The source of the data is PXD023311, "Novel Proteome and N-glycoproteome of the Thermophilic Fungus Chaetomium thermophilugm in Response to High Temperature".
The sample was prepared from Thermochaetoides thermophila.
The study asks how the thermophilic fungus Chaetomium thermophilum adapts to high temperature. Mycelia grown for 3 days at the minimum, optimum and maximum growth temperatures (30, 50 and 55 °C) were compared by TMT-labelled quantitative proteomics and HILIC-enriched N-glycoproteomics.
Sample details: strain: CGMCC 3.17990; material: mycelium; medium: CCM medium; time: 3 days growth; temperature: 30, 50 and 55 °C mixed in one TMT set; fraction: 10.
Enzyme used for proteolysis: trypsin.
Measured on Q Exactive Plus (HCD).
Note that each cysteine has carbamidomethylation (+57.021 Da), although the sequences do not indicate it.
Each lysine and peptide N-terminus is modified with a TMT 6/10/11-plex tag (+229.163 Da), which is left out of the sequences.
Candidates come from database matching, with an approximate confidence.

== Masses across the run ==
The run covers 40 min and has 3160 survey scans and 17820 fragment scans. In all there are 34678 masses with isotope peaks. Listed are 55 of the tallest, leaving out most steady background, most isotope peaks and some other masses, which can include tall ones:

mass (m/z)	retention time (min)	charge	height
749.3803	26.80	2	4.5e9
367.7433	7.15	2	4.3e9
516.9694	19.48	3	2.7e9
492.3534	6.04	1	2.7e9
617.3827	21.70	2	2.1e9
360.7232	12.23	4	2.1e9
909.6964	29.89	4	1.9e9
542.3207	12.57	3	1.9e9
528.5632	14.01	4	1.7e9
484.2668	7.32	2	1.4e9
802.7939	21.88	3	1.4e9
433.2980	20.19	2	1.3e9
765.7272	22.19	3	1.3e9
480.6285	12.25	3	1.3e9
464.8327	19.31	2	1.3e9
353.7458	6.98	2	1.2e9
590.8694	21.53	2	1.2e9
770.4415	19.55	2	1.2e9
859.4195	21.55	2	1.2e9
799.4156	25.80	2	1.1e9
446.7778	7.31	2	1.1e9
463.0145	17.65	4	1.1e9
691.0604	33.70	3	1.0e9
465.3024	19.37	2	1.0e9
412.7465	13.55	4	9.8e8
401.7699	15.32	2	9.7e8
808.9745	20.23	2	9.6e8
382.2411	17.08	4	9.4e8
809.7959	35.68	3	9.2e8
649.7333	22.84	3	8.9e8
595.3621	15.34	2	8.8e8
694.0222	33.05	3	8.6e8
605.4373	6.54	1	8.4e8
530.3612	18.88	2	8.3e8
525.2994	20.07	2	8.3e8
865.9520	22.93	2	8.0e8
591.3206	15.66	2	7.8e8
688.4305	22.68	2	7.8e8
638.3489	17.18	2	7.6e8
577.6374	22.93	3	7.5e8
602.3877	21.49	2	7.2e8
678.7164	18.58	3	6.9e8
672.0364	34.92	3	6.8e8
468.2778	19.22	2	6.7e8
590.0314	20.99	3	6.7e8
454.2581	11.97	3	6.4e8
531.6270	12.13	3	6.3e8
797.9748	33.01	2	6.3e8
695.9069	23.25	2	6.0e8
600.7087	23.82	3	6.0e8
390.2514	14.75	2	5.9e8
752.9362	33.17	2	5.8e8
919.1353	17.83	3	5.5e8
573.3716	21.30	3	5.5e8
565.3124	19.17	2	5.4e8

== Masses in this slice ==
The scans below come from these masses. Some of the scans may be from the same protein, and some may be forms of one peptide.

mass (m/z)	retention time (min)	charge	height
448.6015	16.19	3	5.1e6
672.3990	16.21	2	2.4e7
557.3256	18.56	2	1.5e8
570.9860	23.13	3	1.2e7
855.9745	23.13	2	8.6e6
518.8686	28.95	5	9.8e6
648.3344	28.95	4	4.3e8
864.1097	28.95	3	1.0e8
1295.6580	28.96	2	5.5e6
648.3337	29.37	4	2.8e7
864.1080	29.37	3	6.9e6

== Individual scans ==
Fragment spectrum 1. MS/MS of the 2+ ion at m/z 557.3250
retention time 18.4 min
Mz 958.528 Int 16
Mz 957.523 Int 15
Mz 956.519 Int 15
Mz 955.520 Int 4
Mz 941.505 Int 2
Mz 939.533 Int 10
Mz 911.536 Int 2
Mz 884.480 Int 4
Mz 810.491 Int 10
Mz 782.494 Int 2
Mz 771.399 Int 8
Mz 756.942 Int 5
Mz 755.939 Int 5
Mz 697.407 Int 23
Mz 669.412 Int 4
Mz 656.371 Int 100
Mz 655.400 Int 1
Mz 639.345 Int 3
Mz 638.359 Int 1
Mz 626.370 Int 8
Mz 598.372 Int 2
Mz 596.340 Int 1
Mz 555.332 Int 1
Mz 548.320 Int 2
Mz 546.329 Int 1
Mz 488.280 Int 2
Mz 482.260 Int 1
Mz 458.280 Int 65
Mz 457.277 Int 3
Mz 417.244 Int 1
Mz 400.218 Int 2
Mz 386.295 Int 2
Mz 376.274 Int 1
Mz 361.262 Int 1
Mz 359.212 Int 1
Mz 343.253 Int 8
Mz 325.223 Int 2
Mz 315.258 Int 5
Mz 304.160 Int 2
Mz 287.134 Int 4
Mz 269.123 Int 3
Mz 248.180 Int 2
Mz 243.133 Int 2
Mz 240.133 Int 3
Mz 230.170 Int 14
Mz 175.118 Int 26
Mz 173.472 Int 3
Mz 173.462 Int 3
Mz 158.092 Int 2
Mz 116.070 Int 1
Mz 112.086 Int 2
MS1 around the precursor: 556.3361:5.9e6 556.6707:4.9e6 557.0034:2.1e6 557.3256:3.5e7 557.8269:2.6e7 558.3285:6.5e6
Candidates:
1) LDPAAIER 99%
Ions assigned: 175.118 (y1) | 304.160 (y2) | 417.244 (y3) | 488.280 (y4) | 656.371 (y6) | 771.399 (y7) | 343.253 (b1) | 458.280 (b2) | 555.332 (b3) | 626.370 (b4) | 697.407 (b5) | 810.491 (b6) | 939.533 (b7) | 158.092 (y1-NH3) | 287.134 (y2-NH3) | 400.218 (y3-NH3) | 638.359 (y6-H2O) | 639.345 (y6-NH3) | 315.258 (a1) | 598.372 (a4) | 669.412 (a5) | 782.494 (a6) | 911.536 (a7) | 548.320 (prec-H2O 2+) | 240.133 (PAA internal) | 243.133 (IE internal) | 482.260 (PAAIE internal) | 112.086 (immonium R-NH3) | 230.170 (whole tag)

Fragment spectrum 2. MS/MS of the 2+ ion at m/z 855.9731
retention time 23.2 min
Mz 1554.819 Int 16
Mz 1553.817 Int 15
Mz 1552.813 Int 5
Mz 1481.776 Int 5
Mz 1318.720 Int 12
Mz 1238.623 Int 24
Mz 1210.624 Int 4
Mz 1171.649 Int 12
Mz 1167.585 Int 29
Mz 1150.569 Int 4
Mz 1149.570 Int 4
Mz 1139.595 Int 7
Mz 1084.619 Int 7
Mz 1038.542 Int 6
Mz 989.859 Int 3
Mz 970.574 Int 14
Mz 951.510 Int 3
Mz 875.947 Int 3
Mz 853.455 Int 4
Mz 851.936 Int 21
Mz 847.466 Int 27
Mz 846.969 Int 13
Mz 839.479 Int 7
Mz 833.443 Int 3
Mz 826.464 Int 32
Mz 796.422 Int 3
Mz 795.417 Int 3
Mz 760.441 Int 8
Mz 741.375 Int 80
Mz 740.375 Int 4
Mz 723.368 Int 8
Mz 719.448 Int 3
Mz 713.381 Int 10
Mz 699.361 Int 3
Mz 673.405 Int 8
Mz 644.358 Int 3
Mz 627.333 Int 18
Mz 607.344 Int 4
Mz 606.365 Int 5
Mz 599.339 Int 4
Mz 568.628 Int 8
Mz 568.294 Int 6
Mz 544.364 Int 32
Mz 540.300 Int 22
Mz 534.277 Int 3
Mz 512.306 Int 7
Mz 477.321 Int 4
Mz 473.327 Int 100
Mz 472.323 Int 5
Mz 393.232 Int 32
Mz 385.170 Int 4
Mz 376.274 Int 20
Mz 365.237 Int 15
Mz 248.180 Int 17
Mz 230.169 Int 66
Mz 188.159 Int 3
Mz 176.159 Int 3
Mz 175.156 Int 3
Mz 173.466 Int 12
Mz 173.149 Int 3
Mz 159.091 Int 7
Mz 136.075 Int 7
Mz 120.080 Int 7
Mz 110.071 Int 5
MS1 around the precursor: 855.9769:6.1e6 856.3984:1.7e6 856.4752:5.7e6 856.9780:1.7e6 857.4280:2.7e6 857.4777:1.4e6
Candidates:
1) YFSNLPSEAPK 99%
Ions assigned: 376.274 (y1) | 473.327 (y2) | 544.364 (y3) | 673.405 (y4) | 760.441 (y5) | 970.574 (y7) | 1084.619 (y8) | 1171.649 (y9) | 1318.720 (y10) | 393.232 (b1) | 540.300 (b2) | 627.333 (b3) | 741.375 (b4) | 951.510 (b6) | 1038.542 (b7) | 1167.585 (b8) | 1238.623 (b9) | 839.479 (y6-H2O) | 723.368 (b4-H2O) | 1149.570 (b8-H2O) | 1150.569 (b8-NH3) | 365.237 (a1) | 512.306 (a2) | 599.339 (a3) | 713.381 (a4) | 1139.595 (a8) | 1210.624 (a9) | 846.969 (prec-H2O 2+) | 847.466 (prec-NH3 2+) | 385.170 (PSEA internal) | 120.080 (immonium F) | 136.075 (immonium Y) | 230.169 (whole tag)

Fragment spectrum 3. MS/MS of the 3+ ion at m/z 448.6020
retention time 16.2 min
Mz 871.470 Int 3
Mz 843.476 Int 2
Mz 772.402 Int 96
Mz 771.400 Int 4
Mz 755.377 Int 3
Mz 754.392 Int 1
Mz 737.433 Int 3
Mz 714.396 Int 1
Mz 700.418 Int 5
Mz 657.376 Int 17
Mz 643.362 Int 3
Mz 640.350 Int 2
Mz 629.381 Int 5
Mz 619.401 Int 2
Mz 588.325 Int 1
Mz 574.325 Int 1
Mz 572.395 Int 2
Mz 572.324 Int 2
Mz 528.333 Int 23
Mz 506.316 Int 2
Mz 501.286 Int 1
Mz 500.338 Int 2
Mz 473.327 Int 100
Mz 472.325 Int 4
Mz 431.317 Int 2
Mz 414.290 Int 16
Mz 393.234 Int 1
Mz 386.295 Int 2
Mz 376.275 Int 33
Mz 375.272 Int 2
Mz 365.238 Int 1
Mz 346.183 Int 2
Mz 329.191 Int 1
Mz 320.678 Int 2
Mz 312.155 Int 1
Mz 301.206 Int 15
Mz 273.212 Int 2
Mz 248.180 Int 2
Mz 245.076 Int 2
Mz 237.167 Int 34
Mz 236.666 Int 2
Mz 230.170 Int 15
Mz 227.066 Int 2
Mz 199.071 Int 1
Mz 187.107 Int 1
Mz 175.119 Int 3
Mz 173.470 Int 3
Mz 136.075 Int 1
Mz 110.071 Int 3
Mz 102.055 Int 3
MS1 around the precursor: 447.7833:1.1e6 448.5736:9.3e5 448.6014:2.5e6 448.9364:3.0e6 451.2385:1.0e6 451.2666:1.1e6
Candidates:
1) ALNEDVPK 99%
Ions assigned: 376.275 (y1) | 473.327 (y2) | 237.167 (y2 2+) | 572.395 (y3) | 301.206 (b1) | 414.290 (b2) | 528.333 (b3) | 657.376 (b4) | 772.402 (b5) | 871.470 (b6) | 640.350 (b4-NH3) | 754.392 (b5-H2O) | 755.377 (b5-NH3) | 273.212 (a1) | 386.295 (a2) | 500.338 (a3) | 629.381 (a4) | 843.476 (a6) | 227.066 (ED-H2O internal) | 245.076 (ED internal) | 312.155 (DVP internal) | 102.055 (immonium E) | 230.170 (whole tag)

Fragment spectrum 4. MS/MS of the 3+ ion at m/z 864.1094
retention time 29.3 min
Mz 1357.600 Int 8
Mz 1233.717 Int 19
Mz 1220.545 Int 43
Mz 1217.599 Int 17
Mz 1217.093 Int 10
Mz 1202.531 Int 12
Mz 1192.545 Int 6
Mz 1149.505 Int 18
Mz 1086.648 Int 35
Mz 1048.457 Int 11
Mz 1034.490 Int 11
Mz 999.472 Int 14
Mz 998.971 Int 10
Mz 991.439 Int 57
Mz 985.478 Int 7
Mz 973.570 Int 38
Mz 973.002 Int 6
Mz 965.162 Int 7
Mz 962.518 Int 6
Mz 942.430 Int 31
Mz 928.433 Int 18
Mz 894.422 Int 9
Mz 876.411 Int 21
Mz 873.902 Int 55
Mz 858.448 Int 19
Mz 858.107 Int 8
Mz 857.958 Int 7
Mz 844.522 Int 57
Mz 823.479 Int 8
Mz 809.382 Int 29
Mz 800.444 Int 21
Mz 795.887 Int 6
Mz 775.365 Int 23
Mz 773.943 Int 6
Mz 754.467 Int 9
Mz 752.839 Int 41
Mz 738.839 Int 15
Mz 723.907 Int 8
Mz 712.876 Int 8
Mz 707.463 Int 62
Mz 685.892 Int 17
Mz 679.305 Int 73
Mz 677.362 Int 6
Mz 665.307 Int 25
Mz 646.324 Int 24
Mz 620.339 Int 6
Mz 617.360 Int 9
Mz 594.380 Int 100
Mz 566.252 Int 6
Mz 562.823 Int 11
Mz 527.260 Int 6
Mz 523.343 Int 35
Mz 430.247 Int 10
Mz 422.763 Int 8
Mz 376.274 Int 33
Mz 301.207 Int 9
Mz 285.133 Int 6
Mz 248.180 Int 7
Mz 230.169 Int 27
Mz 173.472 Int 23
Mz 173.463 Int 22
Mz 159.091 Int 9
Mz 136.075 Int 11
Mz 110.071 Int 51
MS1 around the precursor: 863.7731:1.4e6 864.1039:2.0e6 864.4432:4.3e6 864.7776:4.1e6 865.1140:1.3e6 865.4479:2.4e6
Candidates:
1) AETDETN(+0.98)GTAHFLEHLAFK 99%
Ions assigned: 376.274 (y1) | 523.343 (y2) | 594.380 (y3) | 707.463 (y4) | 844.522 (y5) | 422.763 (y5 2+) | 973.570 (y6) | 1086.648 (y7) | 1233.717 (y8) | 617.360 (y8 2+) | 685.892 (y9 2+) | 800.444 (y12 2+) | 857.958 (y13 2+) | 973.002 (y15 2+) | 301.207 (b1) | 430.247 (b2) | 646.324 (b4) | 775.365 (b5) | 876.411 (b6) | 991.439 (b7) | 1048.457 (b8) | 1149.505 (b9) | 1220.545 (b10) | 1357.600 (b11) | 679.305 (b11 2+) | 752.839 (b12 2+) | 809.382 (b13 2+) | 873.902 (b14 2+) | 942.430 (b15 2+) | 998.971 (b16 2+) | 1034.490 (b17 2+) | 1202.531 (b10-H2O) | 1192.545 (a10) | 858.107 (prec-H2O 3+) | 285.133 (HF internal) | 527.260 (HFLE internal) | 110.071 (immonium H) | 230.169 (whole tag) | 858.448 (prec-H2O 3+ 13C) | 999.472 (b16 2+ 13C)

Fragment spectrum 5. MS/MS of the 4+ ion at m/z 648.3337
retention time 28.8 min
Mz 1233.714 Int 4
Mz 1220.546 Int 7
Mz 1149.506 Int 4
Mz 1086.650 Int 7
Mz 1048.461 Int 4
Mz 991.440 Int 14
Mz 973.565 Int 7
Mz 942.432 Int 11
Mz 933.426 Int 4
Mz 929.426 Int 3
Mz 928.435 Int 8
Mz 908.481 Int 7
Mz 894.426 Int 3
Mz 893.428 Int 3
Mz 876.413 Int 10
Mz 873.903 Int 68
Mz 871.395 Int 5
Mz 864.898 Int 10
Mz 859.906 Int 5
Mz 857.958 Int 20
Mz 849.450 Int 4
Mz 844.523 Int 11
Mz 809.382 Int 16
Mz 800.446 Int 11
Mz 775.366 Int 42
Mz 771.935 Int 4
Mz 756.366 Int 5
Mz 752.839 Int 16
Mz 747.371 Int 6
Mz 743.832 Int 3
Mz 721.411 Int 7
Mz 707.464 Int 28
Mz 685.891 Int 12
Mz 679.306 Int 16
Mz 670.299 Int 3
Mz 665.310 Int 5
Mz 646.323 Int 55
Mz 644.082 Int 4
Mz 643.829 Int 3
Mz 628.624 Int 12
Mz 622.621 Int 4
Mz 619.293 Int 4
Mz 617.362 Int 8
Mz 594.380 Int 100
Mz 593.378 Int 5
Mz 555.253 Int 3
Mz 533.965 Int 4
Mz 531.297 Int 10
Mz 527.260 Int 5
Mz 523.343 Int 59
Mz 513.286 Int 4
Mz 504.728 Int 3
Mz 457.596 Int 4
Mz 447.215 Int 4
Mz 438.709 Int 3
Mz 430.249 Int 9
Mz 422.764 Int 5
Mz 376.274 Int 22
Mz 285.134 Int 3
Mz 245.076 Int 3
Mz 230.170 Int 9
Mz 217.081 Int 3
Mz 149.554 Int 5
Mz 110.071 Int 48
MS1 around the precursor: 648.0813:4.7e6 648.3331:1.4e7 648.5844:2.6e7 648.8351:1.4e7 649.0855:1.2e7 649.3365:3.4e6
The same neutral mass as scan 4, in a different charge state. Recurring here: scan 4's y5 2+, y6, y7, y8, y8 2+, y9 2+, y12 2+ and y13 2+.
Candidates:
1) AETDETN(+0.98)GTAHFLEHLAFK 99%
Ions assigned: 376.274 (y1) | 523.343 (y2) | 594.380 (y3) | 707.464 (y4) | 844.523 (y5) | 422.764 (y5 2+) | 973.565 (y6) | 1086.650 (y7) | 1233.714 (y8) | 617.362 (y8 2+) | 685.891 (y9 2+) | 457.596 (y9 3+) | 721.411 (y10 2+) | 771.935 (y11 2+) | 800.446 (y12 2+) | 533.965 (y12 3+) | 857.958 (y13 2+) | 908.481 (y14 2+) | 430.249 (b2) | 531.297 (b3) | 646.323 (b4) | 775.366 (b5) | 876.413 (b6) | 991.440 (b7) | 1048.461 (b8) | 1149.506 (b9) | 1220.546 (b10) | 679.306 (b11 2+) | 752.839 (b12 2+) | 809.382 (b13 2+) | 873.903 (b14 2+) | 942.432 (b15 2+) | 628.624 (b15 3+) | 849.450 (y13-NH3 2+) | 513.286 (b3-H2O) | 670.299 (b11-H2O 2+) | 743.832 (b12-H2O 2+) | 864.898 (b14-H2O 2+) | 933.426 (b15-H2O 2+) | 747.371 (a5) | 643.829 (prec-H2O 4+) | 644.082 (prec-NH3 4+) | 217.081 (TD internal) | 245.076 (DE internal) | 285.134 (HF internal) | 527.260 (HFLE internal) | 110.071 (immonium H) | 230.170 (whole tag)

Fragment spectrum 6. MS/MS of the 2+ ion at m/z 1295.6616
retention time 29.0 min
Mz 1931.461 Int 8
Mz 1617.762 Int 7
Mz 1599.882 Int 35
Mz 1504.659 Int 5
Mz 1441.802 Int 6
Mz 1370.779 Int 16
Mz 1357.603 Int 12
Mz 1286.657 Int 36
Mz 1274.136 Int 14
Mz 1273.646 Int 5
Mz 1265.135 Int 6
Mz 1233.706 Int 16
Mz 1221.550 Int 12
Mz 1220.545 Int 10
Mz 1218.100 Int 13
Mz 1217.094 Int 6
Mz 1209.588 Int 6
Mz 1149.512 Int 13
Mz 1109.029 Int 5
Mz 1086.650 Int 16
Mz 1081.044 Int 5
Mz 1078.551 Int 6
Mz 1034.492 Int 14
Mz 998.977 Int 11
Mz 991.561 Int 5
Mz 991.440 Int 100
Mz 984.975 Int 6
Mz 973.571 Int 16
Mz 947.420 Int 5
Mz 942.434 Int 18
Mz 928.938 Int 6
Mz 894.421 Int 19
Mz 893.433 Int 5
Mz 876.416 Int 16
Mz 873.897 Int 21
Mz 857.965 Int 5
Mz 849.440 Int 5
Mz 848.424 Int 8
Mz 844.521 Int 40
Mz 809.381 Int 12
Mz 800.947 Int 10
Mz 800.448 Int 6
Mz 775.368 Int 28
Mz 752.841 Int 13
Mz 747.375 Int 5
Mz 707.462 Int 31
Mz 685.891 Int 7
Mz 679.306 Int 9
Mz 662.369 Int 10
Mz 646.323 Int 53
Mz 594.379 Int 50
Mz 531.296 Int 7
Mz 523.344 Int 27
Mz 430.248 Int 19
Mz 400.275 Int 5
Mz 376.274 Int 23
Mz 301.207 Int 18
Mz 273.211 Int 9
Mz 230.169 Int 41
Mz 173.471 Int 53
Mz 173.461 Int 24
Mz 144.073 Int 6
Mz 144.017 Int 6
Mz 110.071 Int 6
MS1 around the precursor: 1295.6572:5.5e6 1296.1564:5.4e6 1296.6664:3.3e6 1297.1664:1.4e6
The same neutral mass as scan 4, at another charge and at about the same time. Shared peaks include scan 4's y4, y5, y6, y7, y8, y9 2+, y12 2+ and y13 2+.
Candidates:
1) AETDETN(+0.98)GTAHFLEHLAFK 99%
Ions assigned: 376.274 (y1) | 523.344 (y2) | 594.379 (y3) | 707.462 (y4) | 844.521 (y5) | 973.571 (y6) | 1086.650 (y7) | 1233.706 (y8) | 1370.779 (y9) | 685.891 (y9 2+) | 1441.802 (y10) | 1599.882 (y12) | 800.448 (y12 2+) | 857.965 (y13 2+) | 1081.044 (y17 2+) | 301.207 (b1) | 430.248 (b2) | 531.296 (b3) | 646.323 (b4) | 775.368 (b5) | 876.416 (b6) | 991.440 (b7) | 1149.512 (b9) | 1220.545 (b10) | 1357.603 (b11) | 679.306 (b11 2+) | 1504.659 (b12) | 752.841 (b12 2+) | 1617.762 (b13) | 809.381 (b13 2+) | 873.897 (b14 2+) | 942.434 (b15 2+) | 998.977 (b16 2+) | 1034.492 (b17 2+) | 849.440 (y13-NH3 2+) | 273.211 (a1) | 747.375 (a5) | 848.424 (a6) | 1286.657 (prec-H2O 2+) | 110.071 (immonium H) | 230.169 (whole tag) | 800.947 (y12 2+ 13C) | 1221.550 (b10 13C)

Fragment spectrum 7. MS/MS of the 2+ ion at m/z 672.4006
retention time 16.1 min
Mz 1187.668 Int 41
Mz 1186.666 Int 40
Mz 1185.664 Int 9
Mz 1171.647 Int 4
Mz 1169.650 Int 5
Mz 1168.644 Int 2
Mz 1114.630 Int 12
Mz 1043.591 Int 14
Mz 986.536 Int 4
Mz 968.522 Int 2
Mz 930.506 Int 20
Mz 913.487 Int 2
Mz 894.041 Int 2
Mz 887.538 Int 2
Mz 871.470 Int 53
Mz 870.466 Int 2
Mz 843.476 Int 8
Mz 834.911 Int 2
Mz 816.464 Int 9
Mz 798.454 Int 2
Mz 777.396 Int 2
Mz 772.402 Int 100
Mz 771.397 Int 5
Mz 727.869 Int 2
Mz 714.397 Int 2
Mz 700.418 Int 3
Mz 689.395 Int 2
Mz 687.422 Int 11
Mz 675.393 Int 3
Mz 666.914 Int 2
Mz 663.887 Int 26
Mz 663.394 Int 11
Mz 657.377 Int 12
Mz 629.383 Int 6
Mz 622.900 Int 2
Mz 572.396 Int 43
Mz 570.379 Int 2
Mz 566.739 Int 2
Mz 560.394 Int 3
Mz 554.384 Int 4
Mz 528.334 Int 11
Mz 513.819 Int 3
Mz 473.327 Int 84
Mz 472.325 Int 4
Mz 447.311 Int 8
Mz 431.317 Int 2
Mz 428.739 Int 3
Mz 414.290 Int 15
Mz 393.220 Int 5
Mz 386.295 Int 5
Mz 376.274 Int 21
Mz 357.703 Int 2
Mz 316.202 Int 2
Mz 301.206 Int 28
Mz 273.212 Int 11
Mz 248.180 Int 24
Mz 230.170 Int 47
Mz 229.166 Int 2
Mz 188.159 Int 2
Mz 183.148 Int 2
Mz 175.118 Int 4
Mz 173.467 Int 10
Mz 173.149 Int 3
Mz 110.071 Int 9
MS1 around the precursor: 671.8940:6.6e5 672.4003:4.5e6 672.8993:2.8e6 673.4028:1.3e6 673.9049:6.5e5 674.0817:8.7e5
Same neutral mass as scan 3, at another charge and at about the same time. The peaks in common include that scan's b2, b3, b4, b5, b6, y1, y2 and y3.
Candidates:
1) ALNEDVPK 99%
Ions assigned: 376.274 (y1) | 473.327 (y2) | 572.396 (y3) | 687.422 (y4) | 816.464 (y5) | 930.506 (y6) | 1043.591 (y7) | 301.206 (b1) | 414.290 (b2) | 528.334 (b3) | 657.377 (b4) | 772.402 (b5) | 871.470 (b6) | 968.522 (b7) | 554.384 (y3-H2O) | 798.454 (y5-H2O) | 913.487 (y6-NH3) | 273.212 (a1) | 386.295 (a2) | 629.383 (a4) | 843.476 (a6) | 663.394 (prec-H2O 2+) | 663.887 (prec-NH3 2+) | 230.170 (whole tag)

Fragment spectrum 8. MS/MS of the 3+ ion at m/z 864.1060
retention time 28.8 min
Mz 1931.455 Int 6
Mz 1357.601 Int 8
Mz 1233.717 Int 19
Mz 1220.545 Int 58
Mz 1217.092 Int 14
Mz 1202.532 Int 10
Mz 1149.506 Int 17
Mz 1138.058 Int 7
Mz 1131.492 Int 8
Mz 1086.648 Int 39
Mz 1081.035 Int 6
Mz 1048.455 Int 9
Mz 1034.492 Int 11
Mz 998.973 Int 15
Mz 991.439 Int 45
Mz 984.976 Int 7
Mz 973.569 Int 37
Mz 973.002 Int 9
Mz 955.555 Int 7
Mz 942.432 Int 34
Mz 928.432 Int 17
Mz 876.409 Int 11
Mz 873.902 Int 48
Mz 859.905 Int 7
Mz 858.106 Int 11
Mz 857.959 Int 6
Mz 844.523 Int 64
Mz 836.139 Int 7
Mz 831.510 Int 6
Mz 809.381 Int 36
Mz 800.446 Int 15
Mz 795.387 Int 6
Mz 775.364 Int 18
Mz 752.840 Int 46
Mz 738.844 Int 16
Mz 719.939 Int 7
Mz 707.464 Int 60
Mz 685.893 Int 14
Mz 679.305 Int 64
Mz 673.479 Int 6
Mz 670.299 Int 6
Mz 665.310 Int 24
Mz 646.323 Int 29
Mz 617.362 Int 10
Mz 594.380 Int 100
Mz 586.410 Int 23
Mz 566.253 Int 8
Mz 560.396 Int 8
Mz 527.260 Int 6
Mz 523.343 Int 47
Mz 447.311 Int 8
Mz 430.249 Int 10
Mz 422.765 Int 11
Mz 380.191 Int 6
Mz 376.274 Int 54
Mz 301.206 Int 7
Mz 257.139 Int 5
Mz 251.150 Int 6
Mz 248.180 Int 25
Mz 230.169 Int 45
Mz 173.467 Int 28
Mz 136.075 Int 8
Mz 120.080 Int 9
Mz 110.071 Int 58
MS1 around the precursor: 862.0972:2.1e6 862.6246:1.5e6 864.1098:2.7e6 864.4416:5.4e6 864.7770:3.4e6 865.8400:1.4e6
The same neutral mass as scan 5, in a different charge state and at about the same time. Recurring here: scan 5's y5 2+, y6, y7, y8, y8 2+, y9 2+, y12 2+ and y13 2+.
Candidates:
1) AETDETN(+0.98)GTAHFLEHLAFK 99%
Ions assigned: 376.274 (y1) | 523.343 (y2) | 594.380 (y3) | 707.464 (y4) | 844.523 (y5) | 422.765 (y5 2+) | 973.569 (y6) | 1086.648 (y7) | 1233.717 (y8) | 617.362 (y8 2+) | 685.893 (y9 2+) | 800.446 (y12 2+) | 857.959 (y13 2+) | 973.002 (y15 2+) | 1081.035 (y17 2+) | 301.206 (b1) | 430.249 (b2) | 646.323 (b4) | 775.364 (b5) | 876.409 (b6) | 991.439 (b7) | 1048.455 (b8) | 1149.506 (b9) | 1220.545 (b10) | 1357.601 (b11) | 679.305 (b11 2+) | 752.840 (b12 2+) | 809.381 (b13 2+) | 873.902 (b14 2+) | 942.432 (b15 2+) | 998.973 (b16 2+) | 1034.492 (b17 2+) | 955.555 (y6-H2O) | 1131.492 (b9-H2O) | 1202.532 (b10-H2O) | 670.299 (b11-H2O 2+) | 858.106 (prec-H2O 3+) | 251.150 (HL internal) | 380.191 (LEH internal) | 527.260 (HFLE internal) | 110.071 (immonium H) | 120.080 (immonium F) | 230.169 (whole tag)

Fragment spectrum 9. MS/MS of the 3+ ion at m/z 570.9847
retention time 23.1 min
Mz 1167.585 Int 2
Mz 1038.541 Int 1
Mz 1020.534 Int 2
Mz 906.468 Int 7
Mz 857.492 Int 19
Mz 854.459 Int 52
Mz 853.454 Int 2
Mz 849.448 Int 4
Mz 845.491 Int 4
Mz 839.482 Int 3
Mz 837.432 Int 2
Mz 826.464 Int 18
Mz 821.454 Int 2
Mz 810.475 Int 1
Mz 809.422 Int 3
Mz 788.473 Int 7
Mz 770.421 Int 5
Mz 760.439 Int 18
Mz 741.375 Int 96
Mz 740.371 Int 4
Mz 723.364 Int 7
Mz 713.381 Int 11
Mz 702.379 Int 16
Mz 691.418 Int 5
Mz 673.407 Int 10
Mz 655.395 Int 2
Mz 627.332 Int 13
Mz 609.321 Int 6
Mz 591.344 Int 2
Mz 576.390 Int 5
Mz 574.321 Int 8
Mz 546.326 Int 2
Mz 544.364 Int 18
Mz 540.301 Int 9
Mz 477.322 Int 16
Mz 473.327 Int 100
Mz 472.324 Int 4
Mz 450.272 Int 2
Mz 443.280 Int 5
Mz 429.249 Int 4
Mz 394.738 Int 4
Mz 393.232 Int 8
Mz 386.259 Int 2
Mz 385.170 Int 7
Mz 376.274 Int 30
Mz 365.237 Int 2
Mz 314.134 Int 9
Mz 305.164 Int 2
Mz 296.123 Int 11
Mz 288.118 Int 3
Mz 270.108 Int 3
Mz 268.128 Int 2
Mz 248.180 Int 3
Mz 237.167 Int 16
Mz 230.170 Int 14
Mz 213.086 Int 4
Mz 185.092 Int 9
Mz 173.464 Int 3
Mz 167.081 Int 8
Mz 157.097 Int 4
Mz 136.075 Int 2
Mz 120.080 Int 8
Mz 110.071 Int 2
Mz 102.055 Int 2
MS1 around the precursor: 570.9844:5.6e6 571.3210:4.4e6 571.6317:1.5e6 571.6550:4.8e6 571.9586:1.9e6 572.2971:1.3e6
Same neutral mass as scan 2, at another charge and at about the same time. Recurring here: that scan's b4, b7, b8, y1, y2, y3, y4 and y5.
Candidates:
1) YFSNLPSEAPK 99%
Ions assigned: 376.274 (y1) | 473.327 (y2) | 237.167 (y2 2+) | 544.364 (y3) | 673.407 (y4) | 760.439 (y5) | 857.492 (y6) | 429.249 (y6 2+) | 393.232 (b1) | 540.301 (b2) | 627.332 (b3) | 741.375 (b4) | 854.459 (b5) | 1038.541 (b7) | 1167.585 (b8) | 655.395 (y4-H2O) | 839.482 (y6-H2O) | 609.321 (b3-H2O) | 723.364 (b4-H2O) | 837.432 (b5-NH3) | 1020.534 (b7-H2O) | 365.237 (a1) | 713.381 (a4) | 826.464 (a5) | 157.097 (PS-CO internal) | 167.081 (PS-H2O internal) | 185.092 (PS internal) | 270.108 (SEA-H2O internal) | 288.118 (SEA internal) | 296.123 (PSE-H2O internal) | 314.134 (PSE internal) | 385.170 (PSEA internal) | 102.055 (immonium E) | 120.080 (immonium F) | 136.075 (immonium Y) | 230.170 (whole tag)

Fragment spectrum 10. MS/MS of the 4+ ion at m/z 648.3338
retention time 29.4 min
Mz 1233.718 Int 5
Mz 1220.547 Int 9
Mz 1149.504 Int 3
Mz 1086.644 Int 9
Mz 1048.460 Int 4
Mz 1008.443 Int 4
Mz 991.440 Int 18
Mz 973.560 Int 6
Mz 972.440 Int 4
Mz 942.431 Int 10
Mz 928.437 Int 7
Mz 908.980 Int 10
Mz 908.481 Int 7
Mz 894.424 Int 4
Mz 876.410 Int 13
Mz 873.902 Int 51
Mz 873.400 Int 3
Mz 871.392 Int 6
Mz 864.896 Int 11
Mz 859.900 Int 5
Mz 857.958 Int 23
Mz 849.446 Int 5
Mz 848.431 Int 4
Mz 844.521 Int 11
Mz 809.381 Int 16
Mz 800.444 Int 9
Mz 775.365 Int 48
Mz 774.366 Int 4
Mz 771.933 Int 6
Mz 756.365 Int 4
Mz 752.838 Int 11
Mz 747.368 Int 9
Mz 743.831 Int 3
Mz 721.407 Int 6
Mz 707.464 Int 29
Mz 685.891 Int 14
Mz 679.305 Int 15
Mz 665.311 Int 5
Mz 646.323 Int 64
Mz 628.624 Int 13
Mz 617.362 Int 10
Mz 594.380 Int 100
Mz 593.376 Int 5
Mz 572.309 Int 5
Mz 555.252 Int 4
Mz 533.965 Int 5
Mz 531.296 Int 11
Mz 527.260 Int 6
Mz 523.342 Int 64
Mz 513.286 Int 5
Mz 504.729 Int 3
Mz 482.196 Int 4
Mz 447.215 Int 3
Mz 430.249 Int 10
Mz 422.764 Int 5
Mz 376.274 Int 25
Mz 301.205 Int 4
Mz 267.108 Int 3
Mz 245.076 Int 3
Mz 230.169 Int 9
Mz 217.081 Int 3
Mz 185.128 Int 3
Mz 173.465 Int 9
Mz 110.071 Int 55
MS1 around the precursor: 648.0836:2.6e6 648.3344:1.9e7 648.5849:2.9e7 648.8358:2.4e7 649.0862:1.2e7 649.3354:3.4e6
Same neutral mass as scan 4, in a different charge state and at about the same time. The peaks in common include that scan's y5 2+, y6, y7, y8, y8 2+, y9 2+, y12 2+ and y13 2+.
Candidates:
1) AETDETN(+0.98)GTAHFLEHLAFK 99%
Ions assigned: 376.274 (y1) | 523.342 (y2) | 594.380 (y3) | 707.464 (y4) | 844.521 (y5) | 422.764 (y5 2+) | 973.560 (y6) | 1086.644 (y7) | 1233.718 (y8) | 617.362 (y8 2+) | 685.891 (y9 2+) | 721.407 (y10 2+) | 771.933 (y11 2+) | 800.444 (y12 2+) | 533.965 (y12 3+) | 857.958 (y13 2+) | 572.309 (y13 3+) | 908.481 (y14 2+) | 301.205 (b1) | 430.249 (b2) | 531.296 (b3) | 646.323 (b4) | 775.365 (b5) | 876.410 (b6) | 991.440 (b7) | 1048.460 (b8) | 1149.504 (b9) | 1220.547 (b10) | 679.305 (b11 2+) | 752.838 (b12 2+) | 809.381 (b13 2+) | 873.902 (b14 2+) | 942.431 (b15 2+) | 628.624 (b15 3+) | 849.446 (y13-NH3 2+) | 513.286 (b3-H2O) | 743.831 (b12-H2O 2+) | 864.896 (b14-H2O 2+) | 747.368 (a5) | 185.128 (LA internal) | 217.081 (TD internal) | 245.076 (DE internal) | 267.108 (EH internal) | 527.260 (HFLE internal) | 110.071 (immonium H) | 230.169 (whole tag) | 908.980 (y14 2+ 13C)

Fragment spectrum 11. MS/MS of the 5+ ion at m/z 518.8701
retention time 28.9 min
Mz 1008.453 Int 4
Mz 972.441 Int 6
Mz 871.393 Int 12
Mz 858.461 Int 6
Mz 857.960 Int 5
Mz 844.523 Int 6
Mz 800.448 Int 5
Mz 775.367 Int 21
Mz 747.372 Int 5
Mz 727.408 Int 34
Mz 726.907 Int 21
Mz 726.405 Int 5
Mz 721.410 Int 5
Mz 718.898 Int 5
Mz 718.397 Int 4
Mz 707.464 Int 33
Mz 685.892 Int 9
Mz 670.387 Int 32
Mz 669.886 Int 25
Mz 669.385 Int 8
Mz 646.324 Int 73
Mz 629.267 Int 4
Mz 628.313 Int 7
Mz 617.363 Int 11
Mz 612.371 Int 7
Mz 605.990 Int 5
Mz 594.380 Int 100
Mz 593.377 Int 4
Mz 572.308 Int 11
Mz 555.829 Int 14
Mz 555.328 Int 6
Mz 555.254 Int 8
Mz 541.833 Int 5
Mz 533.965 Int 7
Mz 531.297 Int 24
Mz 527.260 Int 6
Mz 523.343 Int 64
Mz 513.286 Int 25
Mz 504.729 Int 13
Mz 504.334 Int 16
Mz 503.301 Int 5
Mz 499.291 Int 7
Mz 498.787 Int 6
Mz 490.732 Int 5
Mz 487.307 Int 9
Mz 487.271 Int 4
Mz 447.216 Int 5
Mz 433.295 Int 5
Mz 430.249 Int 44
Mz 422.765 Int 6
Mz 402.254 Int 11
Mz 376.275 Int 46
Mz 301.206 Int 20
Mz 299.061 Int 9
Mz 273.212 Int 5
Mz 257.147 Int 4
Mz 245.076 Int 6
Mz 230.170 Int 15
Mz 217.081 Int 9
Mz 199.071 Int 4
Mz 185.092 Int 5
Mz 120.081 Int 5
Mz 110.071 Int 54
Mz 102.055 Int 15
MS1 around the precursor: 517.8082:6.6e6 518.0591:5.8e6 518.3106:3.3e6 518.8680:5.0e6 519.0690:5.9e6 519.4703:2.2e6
The same neutral mass as scan 6, at another charge and at about the same time. The peaks in common include that scan's y1, y2, y3, y4, y5, y9 2+, y12 2+ and y13 2+.
Candidates:
1) AETDETN(+0.98)GTAHFLEHLAFK 80%
2) AETDETNGTAHFLEHLAFK picked at isotope +1 10%
The 1 Da shift has two readings: isotope or deamidation.
Ions assigned for the first candidate: 376.275 (y1) | 523.343 (y2) | 594.380 (y3) | 707.464 (y4) | 844.523 (y5) | 422.765 (y5 2+) | 617.363 (y8 2+) | 685.892 (y9 2+) | 721.410 (y10 2+) | 800.448 (y12 2+) | 533.965 (y12 3+) | 857.960 (y13 2+) | 572.308 (y13 3+) | 605.990 (y14 3+) | 301.206 (b1) | 430.249 (b2) | 531.297 (b3) | 646.324 (b4) | 775.367 (b5) | 513.286 (b3-H2O) | 628.313 (b4-H2O) | 273.212 (a1) | 402.254 (a2) | 503.301 (a3) | 747.372 (a5) | 199.071 (TD-H2O internal) | 217.081 (TD internal) | 245.076 (DE internal) | 527.260 (HFLE internal) | 102.055 (immonium E) | 110.071 (immonium H) | 120.081 (immonium F) | 230.170 (whole tag) | 858.461 (y13 2+ 13C)

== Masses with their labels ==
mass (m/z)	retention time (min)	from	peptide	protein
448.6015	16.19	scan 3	ALNEDVPK	mitochondrial processing peptidase (G0SBW8)
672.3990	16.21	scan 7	ALNEDVPK	mitochondrial processing peptidase (G0SBW8)
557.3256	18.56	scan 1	LDPAAIER	mitochondrial processing peptidase (G0SBW8)
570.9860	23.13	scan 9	YFSNLPSEAPK	mitochondrial processing peptidase (G0SBW8)
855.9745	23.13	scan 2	YFSNLPSEAPK	mitochondrial processing peptidase (G0SBW8)
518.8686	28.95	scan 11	AETDETN(+0.98)GTAHFLEHLAFK (uncertain)	mitochondrial processing peptidase (G0SBW8)
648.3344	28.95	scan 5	AETDETN(+0.98)GTAHFLEHLAFK	mitochondrial processing peptidase (G0SBW8)
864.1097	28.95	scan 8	AETDETN(+0.98)GTAHFLEHLAFK	mitochondrial processing peptidase (G0SBW8)
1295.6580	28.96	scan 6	AETDETN(+0.98)GTAHFLEHLAFK	mitochondrial processing peptidase (G0SBW8)
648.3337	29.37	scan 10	AETDETN(+0.98)GTAHFLEHLAFK	mitochondrial processing peptidase (G0SBW8)
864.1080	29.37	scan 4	AETDETN(+0.98)GTAHFLEHLAFK	mitochondrial processing peptidase (G0SBW8)

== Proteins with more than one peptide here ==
- Scans 1, 2, 3, 4, 5, 6, 7, 8, 9, 10 and 11: 4 peptides of mitochondrial processing peptidase (CTHT_0055060, G0SBW8, Chaetomium thermophilum). These scans cover residues 112-130, 166-173, 187-194 and 280-290 of its 513 residues.